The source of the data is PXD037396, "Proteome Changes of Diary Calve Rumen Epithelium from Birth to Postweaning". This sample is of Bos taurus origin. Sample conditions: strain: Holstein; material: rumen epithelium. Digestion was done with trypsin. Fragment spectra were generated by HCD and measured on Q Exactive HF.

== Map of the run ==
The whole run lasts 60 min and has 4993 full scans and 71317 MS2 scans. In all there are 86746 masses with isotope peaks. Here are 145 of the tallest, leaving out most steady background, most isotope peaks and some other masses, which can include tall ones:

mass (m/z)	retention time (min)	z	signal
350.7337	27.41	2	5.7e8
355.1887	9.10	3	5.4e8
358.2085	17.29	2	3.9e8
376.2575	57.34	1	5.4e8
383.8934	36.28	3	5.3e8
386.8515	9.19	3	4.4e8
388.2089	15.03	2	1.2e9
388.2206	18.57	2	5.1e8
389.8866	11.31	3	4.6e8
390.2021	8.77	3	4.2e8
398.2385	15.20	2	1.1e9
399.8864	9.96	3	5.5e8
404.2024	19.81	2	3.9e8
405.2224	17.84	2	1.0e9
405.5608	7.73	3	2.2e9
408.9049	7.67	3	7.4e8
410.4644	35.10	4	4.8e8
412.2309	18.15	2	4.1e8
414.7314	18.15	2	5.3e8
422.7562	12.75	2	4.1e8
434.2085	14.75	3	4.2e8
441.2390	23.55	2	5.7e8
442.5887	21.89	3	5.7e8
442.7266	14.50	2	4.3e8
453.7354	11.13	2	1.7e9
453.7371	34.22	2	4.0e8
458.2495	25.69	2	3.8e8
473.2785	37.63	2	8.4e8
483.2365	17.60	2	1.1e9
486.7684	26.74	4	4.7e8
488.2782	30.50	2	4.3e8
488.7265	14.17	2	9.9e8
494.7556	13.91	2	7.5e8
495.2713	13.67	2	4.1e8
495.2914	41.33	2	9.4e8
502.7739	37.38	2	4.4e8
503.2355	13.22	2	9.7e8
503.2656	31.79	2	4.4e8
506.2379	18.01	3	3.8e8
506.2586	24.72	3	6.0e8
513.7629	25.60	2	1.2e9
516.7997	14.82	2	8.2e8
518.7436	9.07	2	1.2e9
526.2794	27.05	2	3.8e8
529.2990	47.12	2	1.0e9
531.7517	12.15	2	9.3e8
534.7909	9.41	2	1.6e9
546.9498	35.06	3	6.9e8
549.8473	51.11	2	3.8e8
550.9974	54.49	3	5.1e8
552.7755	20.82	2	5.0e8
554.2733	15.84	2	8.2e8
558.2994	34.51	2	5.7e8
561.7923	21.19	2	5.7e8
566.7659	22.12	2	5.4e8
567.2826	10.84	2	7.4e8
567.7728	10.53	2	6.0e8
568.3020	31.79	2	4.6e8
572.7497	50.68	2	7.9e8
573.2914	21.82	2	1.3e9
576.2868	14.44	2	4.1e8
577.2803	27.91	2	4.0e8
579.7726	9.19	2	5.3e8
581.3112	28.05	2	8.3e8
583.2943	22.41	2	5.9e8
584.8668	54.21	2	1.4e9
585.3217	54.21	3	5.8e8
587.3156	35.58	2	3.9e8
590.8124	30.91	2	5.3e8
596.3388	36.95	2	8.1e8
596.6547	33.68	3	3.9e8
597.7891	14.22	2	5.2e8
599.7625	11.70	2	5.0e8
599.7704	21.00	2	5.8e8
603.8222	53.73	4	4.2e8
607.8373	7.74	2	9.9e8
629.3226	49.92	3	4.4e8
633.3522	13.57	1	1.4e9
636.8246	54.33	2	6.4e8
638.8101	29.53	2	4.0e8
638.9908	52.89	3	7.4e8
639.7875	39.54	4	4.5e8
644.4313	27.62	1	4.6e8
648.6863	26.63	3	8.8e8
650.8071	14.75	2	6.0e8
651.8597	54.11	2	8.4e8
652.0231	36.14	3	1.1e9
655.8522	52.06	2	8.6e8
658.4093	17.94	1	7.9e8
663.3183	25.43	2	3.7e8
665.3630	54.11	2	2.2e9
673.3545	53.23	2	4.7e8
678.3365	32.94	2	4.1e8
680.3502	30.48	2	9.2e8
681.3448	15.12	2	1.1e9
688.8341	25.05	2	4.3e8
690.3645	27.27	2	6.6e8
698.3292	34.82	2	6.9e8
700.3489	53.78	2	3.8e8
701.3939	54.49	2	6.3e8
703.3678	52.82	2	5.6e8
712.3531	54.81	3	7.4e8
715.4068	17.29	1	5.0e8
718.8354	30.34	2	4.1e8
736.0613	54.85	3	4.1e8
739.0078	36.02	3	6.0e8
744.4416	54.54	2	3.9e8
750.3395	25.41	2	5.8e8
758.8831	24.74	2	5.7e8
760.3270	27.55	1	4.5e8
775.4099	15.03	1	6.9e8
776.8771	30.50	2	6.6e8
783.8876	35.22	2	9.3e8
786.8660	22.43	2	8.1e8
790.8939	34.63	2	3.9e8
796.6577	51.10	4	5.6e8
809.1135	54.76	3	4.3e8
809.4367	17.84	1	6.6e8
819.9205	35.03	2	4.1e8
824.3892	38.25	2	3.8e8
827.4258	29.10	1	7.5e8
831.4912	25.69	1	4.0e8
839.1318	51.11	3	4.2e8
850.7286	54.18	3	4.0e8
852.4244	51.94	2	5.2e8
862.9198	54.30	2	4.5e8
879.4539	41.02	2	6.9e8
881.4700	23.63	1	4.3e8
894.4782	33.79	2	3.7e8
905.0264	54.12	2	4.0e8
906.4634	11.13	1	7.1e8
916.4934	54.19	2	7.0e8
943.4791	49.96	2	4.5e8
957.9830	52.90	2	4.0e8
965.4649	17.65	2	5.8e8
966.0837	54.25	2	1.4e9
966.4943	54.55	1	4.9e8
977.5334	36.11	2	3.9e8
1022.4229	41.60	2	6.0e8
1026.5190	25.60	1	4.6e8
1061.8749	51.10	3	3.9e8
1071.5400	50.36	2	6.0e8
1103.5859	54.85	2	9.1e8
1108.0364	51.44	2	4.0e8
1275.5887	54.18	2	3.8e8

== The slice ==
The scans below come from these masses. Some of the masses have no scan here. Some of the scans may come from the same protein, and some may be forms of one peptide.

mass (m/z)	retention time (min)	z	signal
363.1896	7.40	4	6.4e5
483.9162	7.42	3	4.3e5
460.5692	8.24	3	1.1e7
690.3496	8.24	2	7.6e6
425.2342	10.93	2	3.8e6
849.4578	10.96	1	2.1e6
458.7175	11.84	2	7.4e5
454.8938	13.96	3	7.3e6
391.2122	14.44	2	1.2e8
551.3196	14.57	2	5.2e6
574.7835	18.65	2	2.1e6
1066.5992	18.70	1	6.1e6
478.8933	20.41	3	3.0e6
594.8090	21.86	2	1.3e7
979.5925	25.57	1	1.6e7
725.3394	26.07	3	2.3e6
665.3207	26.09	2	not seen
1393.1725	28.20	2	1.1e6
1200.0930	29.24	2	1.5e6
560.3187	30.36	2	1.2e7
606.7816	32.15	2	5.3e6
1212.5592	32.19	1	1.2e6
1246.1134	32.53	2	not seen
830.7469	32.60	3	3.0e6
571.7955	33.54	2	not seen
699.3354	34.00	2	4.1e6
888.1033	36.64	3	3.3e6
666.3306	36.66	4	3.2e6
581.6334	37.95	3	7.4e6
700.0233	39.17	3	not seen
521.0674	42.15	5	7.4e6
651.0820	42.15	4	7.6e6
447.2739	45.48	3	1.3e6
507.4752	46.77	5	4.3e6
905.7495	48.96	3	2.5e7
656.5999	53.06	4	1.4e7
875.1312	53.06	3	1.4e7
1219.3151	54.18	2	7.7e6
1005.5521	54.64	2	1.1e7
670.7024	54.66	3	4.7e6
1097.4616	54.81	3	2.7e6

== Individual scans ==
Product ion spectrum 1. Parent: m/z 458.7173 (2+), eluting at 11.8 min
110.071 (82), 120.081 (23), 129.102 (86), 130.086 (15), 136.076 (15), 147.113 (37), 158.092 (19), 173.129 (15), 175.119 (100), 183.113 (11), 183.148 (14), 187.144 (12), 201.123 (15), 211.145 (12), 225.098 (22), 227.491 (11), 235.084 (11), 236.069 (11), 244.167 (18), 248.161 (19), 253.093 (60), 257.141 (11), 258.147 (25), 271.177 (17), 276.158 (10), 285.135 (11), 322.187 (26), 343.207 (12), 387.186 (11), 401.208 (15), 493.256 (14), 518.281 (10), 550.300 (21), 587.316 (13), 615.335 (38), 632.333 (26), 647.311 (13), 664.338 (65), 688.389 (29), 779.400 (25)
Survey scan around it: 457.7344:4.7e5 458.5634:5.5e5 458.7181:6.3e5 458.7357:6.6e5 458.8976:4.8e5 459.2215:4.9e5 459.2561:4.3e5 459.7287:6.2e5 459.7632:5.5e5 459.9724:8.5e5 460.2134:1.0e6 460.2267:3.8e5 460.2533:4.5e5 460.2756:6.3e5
Fragment ions:
mz,ion
110.071,Imm-H
120.081,Imm-F
158.092,y(1)-NH3
175.119,y(1)
225.098,a(2)
235.084,b(2)-H2O
253.093,b(2)
322.187,y(2)
401.208,y(6)++
550.300,y(4)
647.311,y(5)-NH3
664.338,y(5)
Sequence: DHNVEFR
How sure: firm

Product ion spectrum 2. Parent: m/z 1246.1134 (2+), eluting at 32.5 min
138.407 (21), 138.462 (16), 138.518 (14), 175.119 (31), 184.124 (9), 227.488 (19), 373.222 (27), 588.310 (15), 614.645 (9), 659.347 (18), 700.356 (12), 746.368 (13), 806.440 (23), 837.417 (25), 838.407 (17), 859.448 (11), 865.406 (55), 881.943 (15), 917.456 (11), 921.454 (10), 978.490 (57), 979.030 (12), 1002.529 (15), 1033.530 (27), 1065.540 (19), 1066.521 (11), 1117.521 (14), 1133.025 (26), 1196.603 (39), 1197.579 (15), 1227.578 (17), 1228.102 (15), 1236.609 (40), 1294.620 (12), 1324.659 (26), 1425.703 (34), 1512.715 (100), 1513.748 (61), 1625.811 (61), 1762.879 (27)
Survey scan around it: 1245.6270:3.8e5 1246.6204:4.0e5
Fragment ions:
mz,ion
175.119,y(1)
373.222,y(3)
588.310,y(5)
659.347,y(6)
837.417,a(8)
859.448,y(8)
865.406,b(8)
881.943,y(16)++
917.456,y(17)++
978.490,b(9)
1033.530,y(10)
1065.540,b(10)
1196.603,y(11)
1236.609,precursor-H2O++
1294.620,b(12)
1324.659,y(12)
1425.703,y(13)
1512.715,y(14)
1625.811,y(15)
1762.879,y(16)
Sequence: LLEGEDAHLSTQYSSSLASQPTR selected as M+1
How sure: firm

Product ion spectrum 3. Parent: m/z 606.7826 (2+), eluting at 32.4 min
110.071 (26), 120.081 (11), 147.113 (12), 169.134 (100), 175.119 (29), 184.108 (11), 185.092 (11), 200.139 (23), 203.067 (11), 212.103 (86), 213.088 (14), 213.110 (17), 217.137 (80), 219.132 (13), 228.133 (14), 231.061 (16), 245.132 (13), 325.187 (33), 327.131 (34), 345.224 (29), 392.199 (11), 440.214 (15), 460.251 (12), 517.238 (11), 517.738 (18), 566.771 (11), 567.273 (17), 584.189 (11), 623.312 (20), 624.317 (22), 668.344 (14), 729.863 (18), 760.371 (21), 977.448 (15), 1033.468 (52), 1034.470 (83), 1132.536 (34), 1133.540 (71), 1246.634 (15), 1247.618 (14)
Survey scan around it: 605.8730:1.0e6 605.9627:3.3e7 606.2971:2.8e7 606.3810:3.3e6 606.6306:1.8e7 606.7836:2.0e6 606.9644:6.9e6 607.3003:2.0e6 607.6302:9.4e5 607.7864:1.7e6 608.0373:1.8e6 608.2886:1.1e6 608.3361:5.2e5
Fragment ions:
mz,ion
147.113,y(1)
203.067,a(2)
231.061,b(2)
392.199,y(3)
668.344,y(5)
Sequence: DDSNLYINMK
How sure: good

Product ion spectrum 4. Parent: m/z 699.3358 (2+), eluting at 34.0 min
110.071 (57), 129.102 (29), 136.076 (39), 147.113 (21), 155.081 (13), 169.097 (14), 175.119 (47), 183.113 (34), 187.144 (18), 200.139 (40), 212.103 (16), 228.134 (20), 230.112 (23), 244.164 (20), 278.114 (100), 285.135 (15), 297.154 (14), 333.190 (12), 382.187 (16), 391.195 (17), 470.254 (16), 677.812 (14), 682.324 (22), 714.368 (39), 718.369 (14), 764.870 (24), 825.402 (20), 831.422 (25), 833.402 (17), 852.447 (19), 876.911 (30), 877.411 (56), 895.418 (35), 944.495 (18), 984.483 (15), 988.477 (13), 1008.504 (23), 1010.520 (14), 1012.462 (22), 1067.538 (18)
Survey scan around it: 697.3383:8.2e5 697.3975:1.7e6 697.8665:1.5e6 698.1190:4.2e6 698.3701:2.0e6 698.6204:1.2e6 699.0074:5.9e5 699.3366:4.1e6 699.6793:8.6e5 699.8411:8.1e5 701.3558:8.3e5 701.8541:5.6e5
Fragment ions:
mz,ion
129.102,a(2)
136.076,Imm-Y
175.119,y(1)
297.154,b(4)-H2O
682.324,y(5)
852.447,y(7)
1012.462,y(8)
Sequence: GVTGAC[Carbamidomethyl]GLMVNYR
How sure: good

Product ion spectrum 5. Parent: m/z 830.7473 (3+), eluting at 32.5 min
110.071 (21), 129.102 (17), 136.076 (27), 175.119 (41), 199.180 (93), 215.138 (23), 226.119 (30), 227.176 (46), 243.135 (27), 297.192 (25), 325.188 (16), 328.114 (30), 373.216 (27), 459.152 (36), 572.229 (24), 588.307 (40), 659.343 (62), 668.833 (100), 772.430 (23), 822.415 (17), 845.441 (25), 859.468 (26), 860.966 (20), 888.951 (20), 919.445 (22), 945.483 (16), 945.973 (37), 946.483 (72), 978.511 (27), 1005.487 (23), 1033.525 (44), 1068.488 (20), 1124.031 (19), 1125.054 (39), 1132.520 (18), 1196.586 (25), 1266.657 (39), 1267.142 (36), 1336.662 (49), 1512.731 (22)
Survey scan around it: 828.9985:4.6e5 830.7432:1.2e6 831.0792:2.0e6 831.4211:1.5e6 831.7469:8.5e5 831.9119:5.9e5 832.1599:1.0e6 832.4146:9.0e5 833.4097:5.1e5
Fragment ions:
mz,ion
110.071,Imm-H
136.076,Imm-Y
175.119,y(1)
199.180,a(2)
215.138,int. LE-CO
226.119,int. QP
227.176,b(2)
243.135,int. LE
373.216,y(3)
588.307,y(5)
659.343,y(6)
772.430,y(7)
859.468,y(8)
946.483,y(9)
1033.525,y(10)
1132.520,y(21)++
1196.586,y(11)
1512.731,y(14)
Sequence: LLEGEDAHLSTQYSSSLASQPTR
How sure: firm

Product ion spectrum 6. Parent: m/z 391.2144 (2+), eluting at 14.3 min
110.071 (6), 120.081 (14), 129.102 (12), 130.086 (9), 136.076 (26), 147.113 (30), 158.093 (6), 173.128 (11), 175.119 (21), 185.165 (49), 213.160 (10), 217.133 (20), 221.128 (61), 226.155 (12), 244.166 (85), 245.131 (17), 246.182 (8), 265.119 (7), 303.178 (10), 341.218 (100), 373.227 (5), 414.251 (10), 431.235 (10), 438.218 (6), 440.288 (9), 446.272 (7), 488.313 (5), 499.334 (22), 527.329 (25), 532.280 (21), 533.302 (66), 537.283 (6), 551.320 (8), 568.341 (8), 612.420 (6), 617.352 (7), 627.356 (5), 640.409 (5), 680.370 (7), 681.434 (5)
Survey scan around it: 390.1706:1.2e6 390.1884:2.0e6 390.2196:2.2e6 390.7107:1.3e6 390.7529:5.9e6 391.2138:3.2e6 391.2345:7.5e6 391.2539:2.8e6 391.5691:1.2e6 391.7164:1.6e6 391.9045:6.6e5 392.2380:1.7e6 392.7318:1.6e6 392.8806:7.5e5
Fragment ions:
mz,ion
120.081,Imm-F
158.093,y(1)-NH3
175.119,y(1)
221.128,a(2)
446.272,y(4)
533.302,y(5)
680.370,y(6)
Sequence: TFSATVR
How sure: good

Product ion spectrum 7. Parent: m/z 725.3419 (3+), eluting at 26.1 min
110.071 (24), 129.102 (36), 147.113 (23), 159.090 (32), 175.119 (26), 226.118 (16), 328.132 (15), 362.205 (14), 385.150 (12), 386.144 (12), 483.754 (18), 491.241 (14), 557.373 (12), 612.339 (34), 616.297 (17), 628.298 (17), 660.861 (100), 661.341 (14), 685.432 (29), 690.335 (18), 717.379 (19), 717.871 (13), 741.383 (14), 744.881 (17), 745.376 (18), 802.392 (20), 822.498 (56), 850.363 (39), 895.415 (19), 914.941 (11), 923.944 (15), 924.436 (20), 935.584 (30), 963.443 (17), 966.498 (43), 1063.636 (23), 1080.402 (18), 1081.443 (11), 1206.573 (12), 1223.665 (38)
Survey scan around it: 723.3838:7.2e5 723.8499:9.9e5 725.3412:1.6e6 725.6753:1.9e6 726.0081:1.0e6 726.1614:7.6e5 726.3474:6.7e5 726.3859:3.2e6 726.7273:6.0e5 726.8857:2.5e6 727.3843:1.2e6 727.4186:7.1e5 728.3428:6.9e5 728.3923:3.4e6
Fragment ions:
mz,ion
110.071,Imm-H
129.102,y(1)-H2O
147.113,y(1)
159.090,Imm-W
328.132,b(3)
362.205,y(3)
385.150,b(4)
483.754,y(8)++
491.241,y(4)
616.297,y(15)+++
628.298,y(5)
741.383,y(6)
744.881,y(12)++
745.376,y(12)++ 13C
802.392,y(13)++
914.941,y(15)-H2O++
923.944,y(15)++
966.498,y(8)
1080.402,b(9)
Sequence: C[Pyro-carbamidomethyl]ALGWDHQEKPQLHESQK
How sure: fair

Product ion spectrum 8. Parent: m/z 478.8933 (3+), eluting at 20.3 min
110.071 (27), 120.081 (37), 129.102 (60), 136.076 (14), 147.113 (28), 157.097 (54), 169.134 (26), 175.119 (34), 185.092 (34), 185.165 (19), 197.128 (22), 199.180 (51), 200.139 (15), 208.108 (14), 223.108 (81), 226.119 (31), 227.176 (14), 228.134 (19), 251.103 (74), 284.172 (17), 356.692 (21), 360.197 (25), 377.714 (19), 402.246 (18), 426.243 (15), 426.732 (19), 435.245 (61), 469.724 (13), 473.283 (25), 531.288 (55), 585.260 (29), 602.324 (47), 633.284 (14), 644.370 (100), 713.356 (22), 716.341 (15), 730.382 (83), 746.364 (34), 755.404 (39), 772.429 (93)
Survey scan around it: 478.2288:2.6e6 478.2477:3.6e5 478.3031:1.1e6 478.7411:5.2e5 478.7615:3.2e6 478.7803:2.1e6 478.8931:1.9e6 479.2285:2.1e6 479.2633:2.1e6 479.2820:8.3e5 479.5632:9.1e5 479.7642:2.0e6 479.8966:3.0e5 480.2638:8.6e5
Fragment ions:
mz,ion
110.071,Imm-H
120.081,Imm-F
129.102,y(1)-H2O
136.076,Imm-Y
147.113,y(1)
169.134,a(2)
197.128,b(2)
284.172,y(2)
360.197,b(3)
585.260,y(5)
Sequence: PVYSANAFGEDHK
How sure: fair

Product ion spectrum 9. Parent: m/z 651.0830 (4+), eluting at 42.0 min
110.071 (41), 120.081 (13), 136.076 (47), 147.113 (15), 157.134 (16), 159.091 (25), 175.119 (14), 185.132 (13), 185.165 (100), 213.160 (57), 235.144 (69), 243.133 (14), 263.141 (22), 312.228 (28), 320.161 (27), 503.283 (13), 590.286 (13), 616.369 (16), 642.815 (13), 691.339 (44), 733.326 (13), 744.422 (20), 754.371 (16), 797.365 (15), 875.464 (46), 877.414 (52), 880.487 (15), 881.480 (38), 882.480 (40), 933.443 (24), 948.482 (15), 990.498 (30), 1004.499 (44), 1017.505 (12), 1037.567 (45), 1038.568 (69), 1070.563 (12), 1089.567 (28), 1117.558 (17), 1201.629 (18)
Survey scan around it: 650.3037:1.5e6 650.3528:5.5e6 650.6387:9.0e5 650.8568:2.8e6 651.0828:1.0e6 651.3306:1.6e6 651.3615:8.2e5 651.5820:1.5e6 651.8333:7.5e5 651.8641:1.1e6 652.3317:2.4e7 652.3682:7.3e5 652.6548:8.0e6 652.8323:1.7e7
Fragment ions:
mz,ion
110.071,Imm-H
147.113,y(1)
159.091,Imm-W
185.165,a(2)
213.160,b(2)
733.326,y(6)
754.371,y(19)+++
933.443,y(8)
948.482,y(16)++
Sequence: IVGAPMHDLLLWNHATVTTC[Carbamidomethyl]HSK
How sure: good

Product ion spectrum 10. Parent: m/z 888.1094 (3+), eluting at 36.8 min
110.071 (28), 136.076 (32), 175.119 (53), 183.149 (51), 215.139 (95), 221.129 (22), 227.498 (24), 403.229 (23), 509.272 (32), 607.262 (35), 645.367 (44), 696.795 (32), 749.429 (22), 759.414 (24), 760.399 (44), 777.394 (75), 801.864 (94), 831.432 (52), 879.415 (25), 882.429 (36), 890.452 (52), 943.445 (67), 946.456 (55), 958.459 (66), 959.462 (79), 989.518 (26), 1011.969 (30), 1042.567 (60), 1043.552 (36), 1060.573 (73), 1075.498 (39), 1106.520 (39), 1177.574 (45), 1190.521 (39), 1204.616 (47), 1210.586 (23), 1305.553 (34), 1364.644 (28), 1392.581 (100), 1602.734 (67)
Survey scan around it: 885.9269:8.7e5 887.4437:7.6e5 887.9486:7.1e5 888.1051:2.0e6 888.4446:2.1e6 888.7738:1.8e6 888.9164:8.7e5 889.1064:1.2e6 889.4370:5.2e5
Fragment ions:
mz,ion
110.071,Imm-H
175.119,y(1)
215.139,a(2)
403.229,y(3)
509.272,b(5)-H2O
645.367,y(5)
696.795,y(12)++
759.414,b(7)-H2O
760.399,y(6)
801.864,y(14)++
831.432,y(7)
882.429,precursor-NH3+++
943.445,y(17)++
946.456,y(8)
1011.969,y(18)++
1042.567,b(10)-H2O
1043.552,b(10)-NH3
1060.573,b(10)
1075.498,y(9)
1190.521,y(10)
1210.586,y(22)++
1305.553,y(11)
1392.581,y(12)
1602.734,y(14)
Sequence: EIGNLLHPSVPISDDEDADNKVER
How sure: firm

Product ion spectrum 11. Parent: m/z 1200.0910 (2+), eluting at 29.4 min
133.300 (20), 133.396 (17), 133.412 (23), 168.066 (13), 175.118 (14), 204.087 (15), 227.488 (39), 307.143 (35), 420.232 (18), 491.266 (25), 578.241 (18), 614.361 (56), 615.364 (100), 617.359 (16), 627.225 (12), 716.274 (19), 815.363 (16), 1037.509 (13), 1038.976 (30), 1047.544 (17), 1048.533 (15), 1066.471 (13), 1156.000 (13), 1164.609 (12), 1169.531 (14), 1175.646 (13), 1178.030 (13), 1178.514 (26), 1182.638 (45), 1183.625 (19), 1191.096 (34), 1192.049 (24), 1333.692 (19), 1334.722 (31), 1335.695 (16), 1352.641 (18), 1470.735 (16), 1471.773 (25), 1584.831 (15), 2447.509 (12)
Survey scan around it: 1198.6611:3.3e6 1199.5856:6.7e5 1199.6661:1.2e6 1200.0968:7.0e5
Fragment ions:
mz,ion
307.143,y(2)
420.232,y(3)
491.266,y(4)
627.225,b(5)-H2O
716.274,b(6)
1037.509,b(19)-H2O++
1047.544,y(9)
1175.646,y(10)
1191.096,precursor-NH3++
1333.692,y(12)
1470.735,y(13)
Sequence: EEEQEAVLHGTKPTQMVALC[Carbamidomethyl]K selected as M+1
How sure: good

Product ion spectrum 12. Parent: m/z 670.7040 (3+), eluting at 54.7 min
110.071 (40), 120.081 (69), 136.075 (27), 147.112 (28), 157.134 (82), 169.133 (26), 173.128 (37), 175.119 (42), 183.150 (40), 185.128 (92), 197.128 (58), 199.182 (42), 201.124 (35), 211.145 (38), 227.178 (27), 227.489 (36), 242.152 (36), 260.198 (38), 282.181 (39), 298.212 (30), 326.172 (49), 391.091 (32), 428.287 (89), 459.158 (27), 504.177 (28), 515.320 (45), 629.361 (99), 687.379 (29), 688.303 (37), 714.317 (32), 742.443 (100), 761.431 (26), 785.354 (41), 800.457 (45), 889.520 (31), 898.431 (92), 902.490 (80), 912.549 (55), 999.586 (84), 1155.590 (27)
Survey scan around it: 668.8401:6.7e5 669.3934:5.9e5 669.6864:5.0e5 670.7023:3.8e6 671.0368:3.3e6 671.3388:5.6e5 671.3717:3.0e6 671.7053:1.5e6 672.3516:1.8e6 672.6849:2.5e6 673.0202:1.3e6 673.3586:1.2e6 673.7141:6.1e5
Fragment ions:
mz,ion
147.112,y(1)
157.134,a(2)
173.128,int. LS-CO
183.150,int. PL-CO
185.128,b(2)
201.124,int. LS
211.145,int. PL
260.198,y(2)
282.181,int. PAL
298.212,b(3)
326.172,int. DPL
391.091,int. C[Carbamidomethyl]DD
428.287,y(4)
504.177,int. LC[Carbamidomethyl]DD
515.320,y(5)
629.361,y(6)
688.303,b(6)
742.443,y(7)
785.354,b(7)
898.431,b(8)
912.549,y(9)
999.586,y(10)
1155.590,b(11)
Sequence: ALLC[Carbamidomethyl]DDPLLSGLLNSPALK
How sure: firm

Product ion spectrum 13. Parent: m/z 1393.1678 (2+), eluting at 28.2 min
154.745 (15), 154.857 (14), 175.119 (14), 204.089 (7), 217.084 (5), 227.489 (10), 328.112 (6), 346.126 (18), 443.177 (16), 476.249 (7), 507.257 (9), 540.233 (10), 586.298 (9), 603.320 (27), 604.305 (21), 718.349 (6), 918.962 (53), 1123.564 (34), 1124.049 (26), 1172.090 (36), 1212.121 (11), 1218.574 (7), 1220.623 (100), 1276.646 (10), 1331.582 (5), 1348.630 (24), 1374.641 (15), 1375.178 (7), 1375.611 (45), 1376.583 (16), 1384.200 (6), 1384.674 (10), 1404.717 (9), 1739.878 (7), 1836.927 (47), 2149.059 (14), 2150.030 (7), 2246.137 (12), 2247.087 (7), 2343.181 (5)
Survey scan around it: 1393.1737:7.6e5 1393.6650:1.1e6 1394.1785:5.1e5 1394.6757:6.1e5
Fragment ions:
mz,ion
175.119,y(1)
217.084,b(2)
328.112,b(3)-H2O
346.126,b(3)
443.177,b(4)
476.249,int. PPPPS
507.257,int. PPPSQ
540.233,b(5)
586.298,y(5)-NH3
603.320,y(5)
718.349,y(6)
918.962,y(17)++
1123.564,y(21)++
1172.090,y(22)++
1212.121,y(23)-NH3++
1220.623,y(23)++
1276.646,y(12)
1384.674,precursor-NH3++
1404.717,y(13)
1739.878,y(16)
1836.927,y(17)
2149.059,y(20)
2246.137,y(21)
2343.181,y(22)
Sequence: [Acetyl]-SSEPPPPSQPPTHQSSTGLLDTQQAR
How sure: good

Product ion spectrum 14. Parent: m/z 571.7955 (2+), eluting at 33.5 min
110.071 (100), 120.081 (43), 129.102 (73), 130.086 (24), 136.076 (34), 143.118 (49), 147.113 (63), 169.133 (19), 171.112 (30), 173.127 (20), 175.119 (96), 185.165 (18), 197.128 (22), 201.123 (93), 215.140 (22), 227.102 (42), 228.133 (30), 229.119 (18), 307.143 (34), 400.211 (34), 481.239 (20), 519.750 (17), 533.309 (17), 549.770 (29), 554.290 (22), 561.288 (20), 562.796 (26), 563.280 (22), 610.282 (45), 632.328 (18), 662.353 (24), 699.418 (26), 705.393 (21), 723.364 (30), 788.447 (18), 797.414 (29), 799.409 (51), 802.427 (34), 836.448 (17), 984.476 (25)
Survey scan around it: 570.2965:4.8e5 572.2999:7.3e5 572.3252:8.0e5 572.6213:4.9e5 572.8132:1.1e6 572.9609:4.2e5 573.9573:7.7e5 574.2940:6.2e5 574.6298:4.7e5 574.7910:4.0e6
Fragment ions:
mz,ion
120.081,Imm-F
129.102,y(1)-H2O
130.086,y(1)-NH3
147.113,y(1)
562.796,precursor-NH3++
705.393,y(6)
Sequence: STTFVVSC[Carbamidomethyl]LK selected as M+1
How sure: tentative

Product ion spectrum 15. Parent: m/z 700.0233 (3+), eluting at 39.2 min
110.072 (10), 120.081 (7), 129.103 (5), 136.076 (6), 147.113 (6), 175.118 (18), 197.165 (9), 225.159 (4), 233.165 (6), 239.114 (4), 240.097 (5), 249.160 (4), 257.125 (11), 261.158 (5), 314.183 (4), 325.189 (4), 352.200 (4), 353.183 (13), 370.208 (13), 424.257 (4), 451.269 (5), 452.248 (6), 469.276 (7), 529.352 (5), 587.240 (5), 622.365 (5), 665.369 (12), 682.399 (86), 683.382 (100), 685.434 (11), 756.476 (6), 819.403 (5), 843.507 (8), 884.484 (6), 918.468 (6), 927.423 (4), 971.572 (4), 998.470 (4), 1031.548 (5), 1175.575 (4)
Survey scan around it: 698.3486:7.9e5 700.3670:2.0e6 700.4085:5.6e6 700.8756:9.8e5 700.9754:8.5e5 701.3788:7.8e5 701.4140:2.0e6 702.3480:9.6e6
Fragment ions:
mz,ion
110.072,Imm-H
120.081,Imm-F
175.118,y(1)
529.352,y(4)
685.434,y(6)
756.476,y(7)
843.507,y(8)
927.423,b(9)
971.572,y(9)
998.470,b(10)
Sequence: GFGVDHSQVAEQSAGVLQLR
How sure: good

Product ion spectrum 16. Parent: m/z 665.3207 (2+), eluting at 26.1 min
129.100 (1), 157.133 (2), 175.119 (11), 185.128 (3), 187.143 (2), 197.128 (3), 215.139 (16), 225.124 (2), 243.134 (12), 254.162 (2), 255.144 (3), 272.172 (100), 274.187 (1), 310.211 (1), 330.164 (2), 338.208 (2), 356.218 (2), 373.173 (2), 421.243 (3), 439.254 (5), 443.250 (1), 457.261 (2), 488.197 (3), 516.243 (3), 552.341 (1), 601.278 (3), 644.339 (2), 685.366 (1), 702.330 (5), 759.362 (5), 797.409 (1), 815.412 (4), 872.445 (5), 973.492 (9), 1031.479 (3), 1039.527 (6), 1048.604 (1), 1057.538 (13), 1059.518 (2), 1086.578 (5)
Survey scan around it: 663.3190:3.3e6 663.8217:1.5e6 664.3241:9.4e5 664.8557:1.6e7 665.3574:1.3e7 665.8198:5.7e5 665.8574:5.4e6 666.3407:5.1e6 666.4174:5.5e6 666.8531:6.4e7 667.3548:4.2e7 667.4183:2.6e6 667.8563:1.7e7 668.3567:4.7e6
Fragment ions: none
Sequence: unidentified
Some peaks fit a peptide that may have been co-isolated: ELLTLDEKDPR [z=2] - y(1) 175.119, b(2) 243.134, y(2) 272.172, b(3) 356.218, y(5) 644.339, y(6) 759.362, y(7) 872.445, y(8) 973.492, b(9) 1057.538, y(9) 1086.578

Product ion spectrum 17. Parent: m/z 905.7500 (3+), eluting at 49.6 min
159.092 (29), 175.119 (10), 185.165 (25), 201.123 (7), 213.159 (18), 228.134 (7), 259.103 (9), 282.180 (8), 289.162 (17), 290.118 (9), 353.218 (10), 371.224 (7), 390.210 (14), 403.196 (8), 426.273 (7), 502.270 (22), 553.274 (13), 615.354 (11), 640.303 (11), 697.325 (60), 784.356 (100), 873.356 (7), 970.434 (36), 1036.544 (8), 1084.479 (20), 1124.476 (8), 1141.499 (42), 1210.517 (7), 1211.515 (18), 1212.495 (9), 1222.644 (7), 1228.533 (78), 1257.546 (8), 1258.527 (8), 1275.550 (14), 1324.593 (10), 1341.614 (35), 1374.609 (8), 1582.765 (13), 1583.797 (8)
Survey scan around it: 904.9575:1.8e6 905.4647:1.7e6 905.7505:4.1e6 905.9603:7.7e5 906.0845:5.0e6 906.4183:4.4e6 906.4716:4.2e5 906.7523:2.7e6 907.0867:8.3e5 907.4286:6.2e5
Fragment ions: none
Sequence: unknown

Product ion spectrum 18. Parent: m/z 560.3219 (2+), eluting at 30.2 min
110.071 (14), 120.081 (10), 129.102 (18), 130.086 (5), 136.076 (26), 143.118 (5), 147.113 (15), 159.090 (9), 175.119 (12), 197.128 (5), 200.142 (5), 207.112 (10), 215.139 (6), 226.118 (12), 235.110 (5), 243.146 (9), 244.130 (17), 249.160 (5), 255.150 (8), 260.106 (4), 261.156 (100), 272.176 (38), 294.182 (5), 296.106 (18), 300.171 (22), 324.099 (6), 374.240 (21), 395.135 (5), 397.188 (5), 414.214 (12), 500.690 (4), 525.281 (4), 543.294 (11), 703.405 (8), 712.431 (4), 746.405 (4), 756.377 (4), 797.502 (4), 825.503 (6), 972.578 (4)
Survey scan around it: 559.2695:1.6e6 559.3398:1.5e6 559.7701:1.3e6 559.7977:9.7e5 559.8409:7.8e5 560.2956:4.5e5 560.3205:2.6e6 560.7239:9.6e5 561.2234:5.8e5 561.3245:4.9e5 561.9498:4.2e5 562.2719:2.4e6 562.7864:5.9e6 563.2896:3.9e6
Fragment ions:
mz,ion
120.081,Imm-F
175.119,y(1)
243.146,b(2)-H2O
261.156,b(2)
374.240,b(3)
703.405,b(6)
746.405,y(6)
972.578,y(8)
Sequence: FLISEILER
How sure: good

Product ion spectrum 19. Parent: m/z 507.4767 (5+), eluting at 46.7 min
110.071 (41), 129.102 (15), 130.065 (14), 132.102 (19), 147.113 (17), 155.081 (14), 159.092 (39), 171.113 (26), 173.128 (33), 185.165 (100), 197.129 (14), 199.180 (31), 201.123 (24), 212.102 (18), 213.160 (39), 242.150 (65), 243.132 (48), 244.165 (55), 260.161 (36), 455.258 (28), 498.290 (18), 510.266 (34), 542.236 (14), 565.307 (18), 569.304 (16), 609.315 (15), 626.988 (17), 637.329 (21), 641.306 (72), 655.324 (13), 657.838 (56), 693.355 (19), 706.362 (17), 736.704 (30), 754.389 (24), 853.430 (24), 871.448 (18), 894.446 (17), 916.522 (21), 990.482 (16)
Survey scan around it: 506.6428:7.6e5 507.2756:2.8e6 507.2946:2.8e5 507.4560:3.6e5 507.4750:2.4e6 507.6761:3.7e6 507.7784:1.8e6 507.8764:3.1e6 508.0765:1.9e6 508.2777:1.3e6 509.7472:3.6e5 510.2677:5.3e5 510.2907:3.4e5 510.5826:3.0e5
Fragment ions:
mz,ion
110.071,Imm-H
129.102,y(1)-H2O
147.113,y(1)
159.092,Imm-W
171.113,int. GL
173.128,int. LS-CO
185.165,a(2)
201.123,int. LS
212.102,int. PN
213.160,b(2)
243.132,int. LE
244.165,y(2)
455.258,y(4)
569.304,y(5)
609.315,y(10)++
626.988,y(16)+++
657.838,y(11)++
693.355,y(12)++
706.362,y(6)
736.704,y(19)+++
853.430,y(7)
871.448,y(15)++
990.482,y(8)
Sequence: VLLSLEHGLWAPNLHFHNPNPK
How sure: firm

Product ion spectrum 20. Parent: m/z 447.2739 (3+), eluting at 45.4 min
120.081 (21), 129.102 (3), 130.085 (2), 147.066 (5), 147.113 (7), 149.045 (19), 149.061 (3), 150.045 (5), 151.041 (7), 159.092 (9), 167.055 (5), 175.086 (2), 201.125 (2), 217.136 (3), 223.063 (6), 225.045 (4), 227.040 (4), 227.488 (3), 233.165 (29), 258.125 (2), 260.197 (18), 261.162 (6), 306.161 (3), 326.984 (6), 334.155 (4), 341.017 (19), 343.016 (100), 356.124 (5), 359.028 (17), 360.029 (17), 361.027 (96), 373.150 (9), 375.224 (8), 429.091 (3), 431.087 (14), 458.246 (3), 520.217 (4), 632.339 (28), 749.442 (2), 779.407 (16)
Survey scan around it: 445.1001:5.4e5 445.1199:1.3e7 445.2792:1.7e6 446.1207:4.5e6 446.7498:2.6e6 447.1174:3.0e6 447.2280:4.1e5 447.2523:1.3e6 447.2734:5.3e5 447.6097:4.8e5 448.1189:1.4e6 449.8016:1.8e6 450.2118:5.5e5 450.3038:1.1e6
Fragment ions:
mz,ion
120.081,Imm-F
129.102,y(1)-H2O
130.085,y(1)-NH3
147.113,y(1)
233.165,a(2)
260.197,y(2)
261.162,b(2)
779.407,b(8)-H2O
Sequence: LFAGASLHLVALK
How sure: good

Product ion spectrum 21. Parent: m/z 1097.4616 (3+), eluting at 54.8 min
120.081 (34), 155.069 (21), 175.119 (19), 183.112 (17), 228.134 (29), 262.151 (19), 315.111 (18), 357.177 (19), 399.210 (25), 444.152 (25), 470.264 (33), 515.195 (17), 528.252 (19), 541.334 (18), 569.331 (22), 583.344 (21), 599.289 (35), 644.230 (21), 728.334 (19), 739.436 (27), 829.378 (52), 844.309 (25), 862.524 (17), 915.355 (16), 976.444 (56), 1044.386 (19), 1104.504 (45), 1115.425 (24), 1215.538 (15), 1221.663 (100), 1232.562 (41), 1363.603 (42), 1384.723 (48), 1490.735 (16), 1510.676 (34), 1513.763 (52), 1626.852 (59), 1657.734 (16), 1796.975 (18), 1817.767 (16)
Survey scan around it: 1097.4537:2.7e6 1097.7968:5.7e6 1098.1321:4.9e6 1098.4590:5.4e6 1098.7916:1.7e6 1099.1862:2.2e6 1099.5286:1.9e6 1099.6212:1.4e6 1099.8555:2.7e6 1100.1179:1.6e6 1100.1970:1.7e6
Fragment ions:
mz,ion
120.081,Imm-F
175.119,y(1)
228.134,b(2)
262.151,y(2)
315.111,int. PGC[Carbamidomethyl]
399.210,y(3)
444.152,int. PGC[Carbamidomethyl]E
528.252,y(4)
599.289,y(5)
644.230,int. PGC[Carbamidomethyl]EAE
728.334,y(6)
829.378,y(7)
976.444,y(8)
1104.504,y(9)
1215.538,y(10)-NH3
1232.562,y(10)
1363.603,y(11)
1510.676,y(12)
1657.734,y(13)
1817.767,y(14)
Sequence: LNPGC[Carbamidomethyl]EAEAEAEAMC[Carbamidomethyl]FFMQQFTEAEHSR
How sure: firm

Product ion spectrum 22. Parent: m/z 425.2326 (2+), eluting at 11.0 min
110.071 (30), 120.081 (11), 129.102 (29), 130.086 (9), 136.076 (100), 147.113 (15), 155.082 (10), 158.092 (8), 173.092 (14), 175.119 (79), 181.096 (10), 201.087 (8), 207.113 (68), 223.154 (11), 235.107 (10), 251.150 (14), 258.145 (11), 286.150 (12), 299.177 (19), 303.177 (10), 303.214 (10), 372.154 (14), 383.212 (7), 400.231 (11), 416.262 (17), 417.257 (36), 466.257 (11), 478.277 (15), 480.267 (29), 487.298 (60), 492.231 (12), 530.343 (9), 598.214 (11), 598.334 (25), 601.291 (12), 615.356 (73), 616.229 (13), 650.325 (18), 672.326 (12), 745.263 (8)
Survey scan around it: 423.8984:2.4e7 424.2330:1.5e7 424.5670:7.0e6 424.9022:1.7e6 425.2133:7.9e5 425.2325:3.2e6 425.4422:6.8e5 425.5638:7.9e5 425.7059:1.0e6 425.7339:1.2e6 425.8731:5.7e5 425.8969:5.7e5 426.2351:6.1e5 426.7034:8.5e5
Fragment ions:
mz,ion
136.076,Imm-Y
158.092,y(1)-NH3
175.119,y(1)
207.113,a(2)
235.107,b(2)
286.150,y(2)-NH3
303.177,y(2)
416.262,y(3)
487.298,y(4)
598.334,y(5)-NH3
615.356,y(5)
Sequence: AYQAIQR
How sure: firm

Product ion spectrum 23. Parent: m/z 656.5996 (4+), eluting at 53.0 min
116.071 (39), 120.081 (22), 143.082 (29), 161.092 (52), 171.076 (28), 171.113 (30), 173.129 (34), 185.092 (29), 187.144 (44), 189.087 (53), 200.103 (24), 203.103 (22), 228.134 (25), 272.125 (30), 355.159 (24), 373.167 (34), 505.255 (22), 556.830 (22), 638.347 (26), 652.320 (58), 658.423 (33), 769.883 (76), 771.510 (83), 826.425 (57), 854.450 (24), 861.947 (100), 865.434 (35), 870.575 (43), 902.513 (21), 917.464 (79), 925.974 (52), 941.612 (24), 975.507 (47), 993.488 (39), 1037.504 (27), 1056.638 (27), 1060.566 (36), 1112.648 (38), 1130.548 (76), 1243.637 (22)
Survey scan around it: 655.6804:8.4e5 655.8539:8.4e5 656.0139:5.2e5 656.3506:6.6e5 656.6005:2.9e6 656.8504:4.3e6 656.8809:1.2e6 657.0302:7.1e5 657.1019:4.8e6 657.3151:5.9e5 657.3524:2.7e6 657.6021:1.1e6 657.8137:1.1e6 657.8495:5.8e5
Fragment ions:
mz,ion
120.081,Imm-F
161.092,a(2)
171.076,b(2)-H2O
171.113,int. IG
185.092,int. TT-H2O
189.087,b(2)
200.103,int. QA
203.103,int. TT
228.134,int. VQ
272.125,b(3)-H2O
373.167,b(4)-H2O
505.255,y(4)
652.320,y(5)
769.883,y(13)++
826.425,y(14)++
861.947,y(15)++
865.434,y(7)
917.464,y(16)-NH3++
925.974,y(16)++
975.507,y(17)++
993.488,y(8)
1060.566,y(19)++
1130.548,y(9)
1243.637,y(10)
Sequence: STTTIGLVQALGTHLHQNVFAC[Carbamidomethyl]VR
How sure: firm

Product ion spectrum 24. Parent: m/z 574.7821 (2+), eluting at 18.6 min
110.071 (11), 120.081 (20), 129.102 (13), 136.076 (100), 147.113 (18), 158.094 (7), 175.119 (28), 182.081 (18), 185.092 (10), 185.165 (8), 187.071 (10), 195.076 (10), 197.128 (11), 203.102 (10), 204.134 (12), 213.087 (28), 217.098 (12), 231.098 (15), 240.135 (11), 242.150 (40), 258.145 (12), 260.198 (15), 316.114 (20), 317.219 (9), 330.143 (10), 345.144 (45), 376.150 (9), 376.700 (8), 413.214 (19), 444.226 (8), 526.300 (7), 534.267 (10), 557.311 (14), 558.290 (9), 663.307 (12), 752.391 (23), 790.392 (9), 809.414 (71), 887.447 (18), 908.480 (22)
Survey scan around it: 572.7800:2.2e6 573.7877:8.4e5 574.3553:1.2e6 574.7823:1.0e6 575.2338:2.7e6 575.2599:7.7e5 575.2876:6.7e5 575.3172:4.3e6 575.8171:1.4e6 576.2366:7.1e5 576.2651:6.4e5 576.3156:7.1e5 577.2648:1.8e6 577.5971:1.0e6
Fragment ions:
mz,ion
120.081,Imm-F
129.102,y(1)-H2O
147.113,y(1)
444.226,y(8)++
790.392,y(7)
887.447,y(8)
Sequence: FNPSQEVEAK
How sure: good
Further peaks fit a co-eluting peptide: AGLVGPELHEK [z=2] - b(3) 242.150, y(3) 413.214, y(4) 526.300, y(6) 752.391, y(7) 809.414, y(8) 908.480

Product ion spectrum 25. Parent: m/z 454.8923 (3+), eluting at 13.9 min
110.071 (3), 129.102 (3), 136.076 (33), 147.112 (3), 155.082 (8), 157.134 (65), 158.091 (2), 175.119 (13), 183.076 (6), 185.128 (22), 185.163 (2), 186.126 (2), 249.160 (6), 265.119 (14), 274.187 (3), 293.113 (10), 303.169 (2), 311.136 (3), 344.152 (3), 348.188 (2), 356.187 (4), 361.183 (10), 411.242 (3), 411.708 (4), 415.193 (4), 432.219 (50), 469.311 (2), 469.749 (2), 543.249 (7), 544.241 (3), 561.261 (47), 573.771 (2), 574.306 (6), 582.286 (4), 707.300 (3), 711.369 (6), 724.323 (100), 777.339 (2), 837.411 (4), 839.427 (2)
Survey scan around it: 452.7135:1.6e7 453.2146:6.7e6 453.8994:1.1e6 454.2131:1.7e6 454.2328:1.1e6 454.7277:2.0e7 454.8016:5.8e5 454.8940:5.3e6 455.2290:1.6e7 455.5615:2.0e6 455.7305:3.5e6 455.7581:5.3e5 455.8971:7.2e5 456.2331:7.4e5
Fragment ions:
mz,ion
110.071,Imm-H
136.076,Imm-Y
155.082,a(2)
158.091,y(1)-NH3
175.119,y(1)
183.076,b(2)
274.187,y(2)
311.136,b(3)
356.187,y(5)++
411.242,y(3)
411.708,y(6)-NH3++
469.749,y(7)++
574.306,y(4)
582.286,y(9)-NH3++
711.369,y(5)
839.427,y(6)
Sequence: [Gln->pyro-Glu]-QAQNVQHYHVR
How sure: firm

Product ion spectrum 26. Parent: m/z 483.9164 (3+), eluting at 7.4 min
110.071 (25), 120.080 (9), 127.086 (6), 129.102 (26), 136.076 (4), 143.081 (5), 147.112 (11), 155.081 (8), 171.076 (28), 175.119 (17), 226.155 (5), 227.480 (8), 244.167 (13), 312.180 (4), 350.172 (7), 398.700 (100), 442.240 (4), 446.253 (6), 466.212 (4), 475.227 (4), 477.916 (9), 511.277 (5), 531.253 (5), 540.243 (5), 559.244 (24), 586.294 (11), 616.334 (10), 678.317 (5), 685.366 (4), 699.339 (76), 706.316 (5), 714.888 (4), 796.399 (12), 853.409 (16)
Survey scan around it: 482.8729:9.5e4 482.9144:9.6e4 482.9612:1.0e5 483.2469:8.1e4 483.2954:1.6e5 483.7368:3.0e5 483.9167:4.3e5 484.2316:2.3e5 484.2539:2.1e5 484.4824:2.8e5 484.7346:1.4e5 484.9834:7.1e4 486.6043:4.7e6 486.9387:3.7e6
Fragment ions:
mz,ion
120.080,Imm-F
129.102,y(1)-H2O
147.112,y(1)
226.155,y(2)-H2O
244.167,y(2)
446.253,y(7)++
466.212,b(8)-H2O++
475.227,b(8)++
477.916,precursor-H2O+++
531.253,a(5)
559.244,b(5)
616.334,y(5)
706.316,b(6)
Sequence: RSEGEFKDEKPK
How sure: firm

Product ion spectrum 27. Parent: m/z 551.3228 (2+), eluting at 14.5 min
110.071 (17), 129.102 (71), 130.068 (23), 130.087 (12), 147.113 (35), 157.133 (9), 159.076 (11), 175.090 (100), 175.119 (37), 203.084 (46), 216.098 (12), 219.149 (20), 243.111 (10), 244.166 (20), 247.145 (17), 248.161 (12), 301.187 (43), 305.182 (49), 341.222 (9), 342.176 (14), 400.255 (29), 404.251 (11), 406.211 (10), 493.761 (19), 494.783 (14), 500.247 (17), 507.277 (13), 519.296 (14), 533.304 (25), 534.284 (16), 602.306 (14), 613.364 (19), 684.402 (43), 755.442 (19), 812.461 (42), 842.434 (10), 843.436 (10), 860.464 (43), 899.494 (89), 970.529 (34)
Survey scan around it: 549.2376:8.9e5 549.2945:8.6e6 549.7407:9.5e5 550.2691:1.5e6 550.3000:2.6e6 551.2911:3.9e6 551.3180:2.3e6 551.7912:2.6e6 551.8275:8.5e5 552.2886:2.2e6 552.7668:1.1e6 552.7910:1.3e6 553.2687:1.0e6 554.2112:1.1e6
Fragment ions:
mz,ion
129.102,y(1)-H2O
130.087,y(1)-NH3
147.113,y(1)
406.211,y(3)
494.783,y(8)++
519.296,y(4)
843.436,y(7)-NH3
860.464,y(7)
Sequence: LKNQVIQMK
How sure: good

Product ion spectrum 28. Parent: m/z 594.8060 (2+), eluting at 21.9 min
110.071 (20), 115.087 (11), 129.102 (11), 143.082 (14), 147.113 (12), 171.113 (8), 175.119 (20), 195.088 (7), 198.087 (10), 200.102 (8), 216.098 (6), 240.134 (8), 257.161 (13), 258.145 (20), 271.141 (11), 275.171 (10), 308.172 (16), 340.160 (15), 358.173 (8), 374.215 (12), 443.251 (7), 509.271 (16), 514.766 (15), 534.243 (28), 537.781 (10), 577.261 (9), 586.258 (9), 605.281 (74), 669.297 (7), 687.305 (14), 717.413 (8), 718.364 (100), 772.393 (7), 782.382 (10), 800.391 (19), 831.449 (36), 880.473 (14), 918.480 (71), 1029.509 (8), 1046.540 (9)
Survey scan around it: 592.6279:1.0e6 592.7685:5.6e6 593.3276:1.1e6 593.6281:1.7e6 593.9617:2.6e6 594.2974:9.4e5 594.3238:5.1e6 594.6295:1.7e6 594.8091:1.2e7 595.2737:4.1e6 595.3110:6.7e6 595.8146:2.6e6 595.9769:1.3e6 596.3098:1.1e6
Fragment ions:
mz,ion
115.087,a(2)
143.082,b(2)
175.119,y(1)
198.087,int. QS-H2O
200.102,int. AQ
216.098,int. QS
271.141,b(3)
340.160,b(4)-H2O
358.173,b(4)
374.215,y(4)
514.766,y(10)-H2O++
534.243,y(5)
605.281,y(6)
718.364,y(7)
831.449,y(8)
918.480,y(9)
1029.509,y(10)-NH3
1046.540,y(10)
Sequence: AAQSLLAC[Carbamidomethyl]GAAR
How sure: good

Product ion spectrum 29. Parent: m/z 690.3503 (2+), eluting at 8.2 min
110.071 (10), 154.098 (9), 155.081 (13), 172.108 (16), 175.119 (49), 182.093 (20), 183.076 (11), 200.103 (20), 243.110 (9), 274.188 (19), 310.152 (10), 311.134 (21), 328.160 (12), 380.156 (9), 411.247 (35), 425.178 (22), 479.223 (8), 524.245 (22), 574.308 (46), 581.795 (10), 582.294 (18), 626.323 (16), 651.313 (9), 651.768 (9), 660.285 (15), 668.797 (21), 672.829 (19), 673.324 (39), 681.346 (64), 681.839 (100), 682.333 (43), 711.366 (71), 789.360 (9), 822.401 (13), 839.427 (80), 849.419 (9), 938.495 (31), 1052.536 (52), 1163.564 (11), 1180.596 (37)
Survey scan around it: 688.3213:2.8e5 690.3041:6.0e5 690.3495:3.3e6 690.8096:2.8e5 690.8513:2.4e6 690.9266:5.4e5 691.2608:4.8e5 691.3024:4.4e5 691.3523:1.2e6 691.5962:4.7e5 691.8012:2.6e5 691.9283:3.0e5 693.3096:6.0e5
Relative to scan 25, the neutral mass is about 17.03 Da heavier. Recurring here: that scan's y(1), y(2), y(3), y(4), y(5) and y(6). Shifted by that mass: that scan's b(2) to 200.103, b(3) to 328.160.
Fragment ions:
mz,ion
110.071,Imm-H
172.108,a(2)
175.119,y(1)
182.093,b(2)-H2O
183.076,b(2)-NH3
200.103,b(2)
243.110,int. QN
274.188,y(2)
310.152,b(3)-H2O
311.134,b(3)-NH3
328.160,b(3)
411.247,y(3)
425.178,b(4)-NH3
524.245,b(5)-NH3
574.308,y(4)
582.294,y(9)-NH3++
626.323,y(10)++
651.313,b(6)-H2O
681.346,precursor-H2O++
681.839,precursor-NH3++
711.366,y(5)
789.360,b(7)-NH3
822.401,y(6)-NH3
839.427,y(6)
938.495,y(7)
1052.536,y(8)
1163.564,y(9)-NH3
1180.596,y(9)
Sequence: QAQNVQHYHVR
How sure: firm

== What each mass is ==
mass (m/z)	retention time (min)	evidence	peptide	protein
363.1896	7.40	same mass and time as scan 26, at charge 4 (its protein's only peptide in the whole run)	RSEGEFKDEKPK	UPF3B (rests on one peptide)
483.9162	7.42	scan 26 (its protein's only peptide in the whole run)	RSEGEFKDEKPK	UPF3B (rests on one peptide)
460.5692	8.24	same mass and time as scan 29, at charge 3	QAQNVQHYHVR	a variant or close relative of PGLYRP1
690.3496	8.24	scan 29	QAQNVQHYHVR	a variant or close relative of PGLYRP1
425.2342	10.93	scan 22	AYQAIQR	FASN
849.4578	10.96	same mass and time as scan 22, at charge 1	AYQAIQR	FASN
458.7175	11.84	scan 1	DHNVEFR	MRPL22
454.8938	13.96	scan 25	[Gln->pyro-Glu]-QAQNVQHYHVR	a variant or close relative of PGLYRP1
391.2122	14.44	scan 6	TFSATVR	CARHSP1
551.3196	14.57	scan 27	LKNQVIQMK	MTHFD1
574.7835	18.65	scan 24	FNPSQEVEAK	SLC26A3
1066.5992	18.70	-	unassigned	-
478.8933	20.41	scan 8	PVYSANAFGEDHK (uncertain)	SLC26A3, if the peptide is right
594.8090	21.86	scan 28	AAQSLLAC[Carbamidomethyl]GAAR	PGLYRP1
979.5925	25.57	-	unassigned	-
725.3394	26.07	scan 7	C[Pyro-carbamidomethyl]ALGWDHQEKPQLHESQK (uncertain)	CTTN, if the peptide is right
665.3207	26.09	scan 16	unassigned	-
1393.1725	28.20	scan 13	[Acetyl]-SSEPPPPSQPPTHQSSTGLLDTQQAR	CARHSP1
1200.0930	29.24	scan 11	EEEQEAVLHGTKPTQMVALC[Carbamidomethyl]K selected as M+1	FASN
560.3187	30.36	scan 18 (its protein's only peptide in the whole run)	FLISEILER	CPT2 (rests on one peptide)
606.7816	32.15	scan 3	DDSNLYINMK	MTHFD1
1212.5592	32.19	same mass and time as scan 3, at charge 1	DDSNLYINMK	MTHFD1
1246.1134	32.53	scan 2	LLEGEDAHLSTQYSSSLASQPTR selected as M+1	KRT42
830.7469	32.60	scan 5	LLEGEDAHLSTQYSSSLASQPTR	KRT42
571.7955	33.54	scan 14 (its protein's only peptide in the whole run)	STTFVVSC[Carbamidomethyl]LK selected as M+1 (only a guess)	GEMIN4, if the peptide is right (rests on one peptide)
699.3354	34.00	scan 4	GVTGAC[Carbamidomethyl]GLMVNYR	MLYCD
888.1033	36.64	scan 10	EIGNLLHPSVPISDDEDADNKVER	SARS1
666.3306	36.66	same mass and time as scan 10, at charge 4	EIGNLLHPSVPISDDEDADNKVER	SARS1
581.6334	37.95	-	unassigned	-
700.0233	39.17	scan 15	GFGVDHSQVAEQSAGVLQLR	MLYCD
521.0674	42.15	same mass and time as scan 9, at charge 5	IVGAPMHDLLLWNHATVTTC[Carbamidomethyl]HSK	MTHFD1
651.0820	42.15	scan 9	IVGAPMHDLLLWNHATVTTC[Carbamidomethyl]HSK	MTHFD1
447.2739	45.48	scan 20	LFAGASLHLVALK	FASN
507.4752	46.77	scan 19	VLLSLEHGLWAPNLHFHNPNPK	FASN
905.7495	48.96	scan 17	unassigned	-
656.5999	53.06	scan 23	STTTIGLVQALGTHLHQNVFAC[Carbamidomethyl]VR	MTHFD1
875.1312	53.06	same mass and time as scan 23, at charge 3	STTTIGLVQALGTHLHQNVFAC[Carbamidomethyl]VR	MTHFD1
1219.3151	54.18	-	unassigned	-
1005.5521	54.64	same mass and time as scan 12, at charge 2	ALLC[Carbamidomethyl]DDPLLSGLLNSPALK	FASN
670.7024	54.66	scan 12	ALLC[Carbamidomethyl]DDPLLSGLLNSPALK	FASN
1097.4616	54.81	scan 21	LNPGC[Carbamidomethyl]EAEAEAEAMC[Carbamidomethyl]FFMQQFTEAEHSR	FASN

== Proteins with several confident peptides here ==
- Scans 3, 9, 23 and 27: 4 peptides of C-1-tetrahydrofolate synthase, cytoplasmic (MTHFD1, A4FUD0). These scans cover residues 20-28, 47-56, 176-198 and 387-410 of its 935 residues.
- Scans 4 and 15: 2 peptides of Malonyl-CoA decarboxylase, mitochondrial (MLYCD, A5PJC5). These scans cover residues 99-118 and 449-461 of its 499 residues.
- Scans 6 and 13: 2 peptides of Calcium regulated heat stable protein 1 (CARHSP1, A0AAA9TBX6). These scans cover residues 19-44 and 67-73 of its 164 residues.
- Scans 11, 12, 19, 20, 21 and 22: 6 peptides of Fatty acid synthase (FASN, Q71SP7). These scans cover residues 171-177, 344-365, 1211-1229, 1383-1395, 1860-1880 and 2357-2384 of its 2513 residues.
- Scans 25, 28 and 29: 2 peptides of Peptidoglycan recognition protein 1 (PGLYRP1, Q8SPP7) or of its close relatives.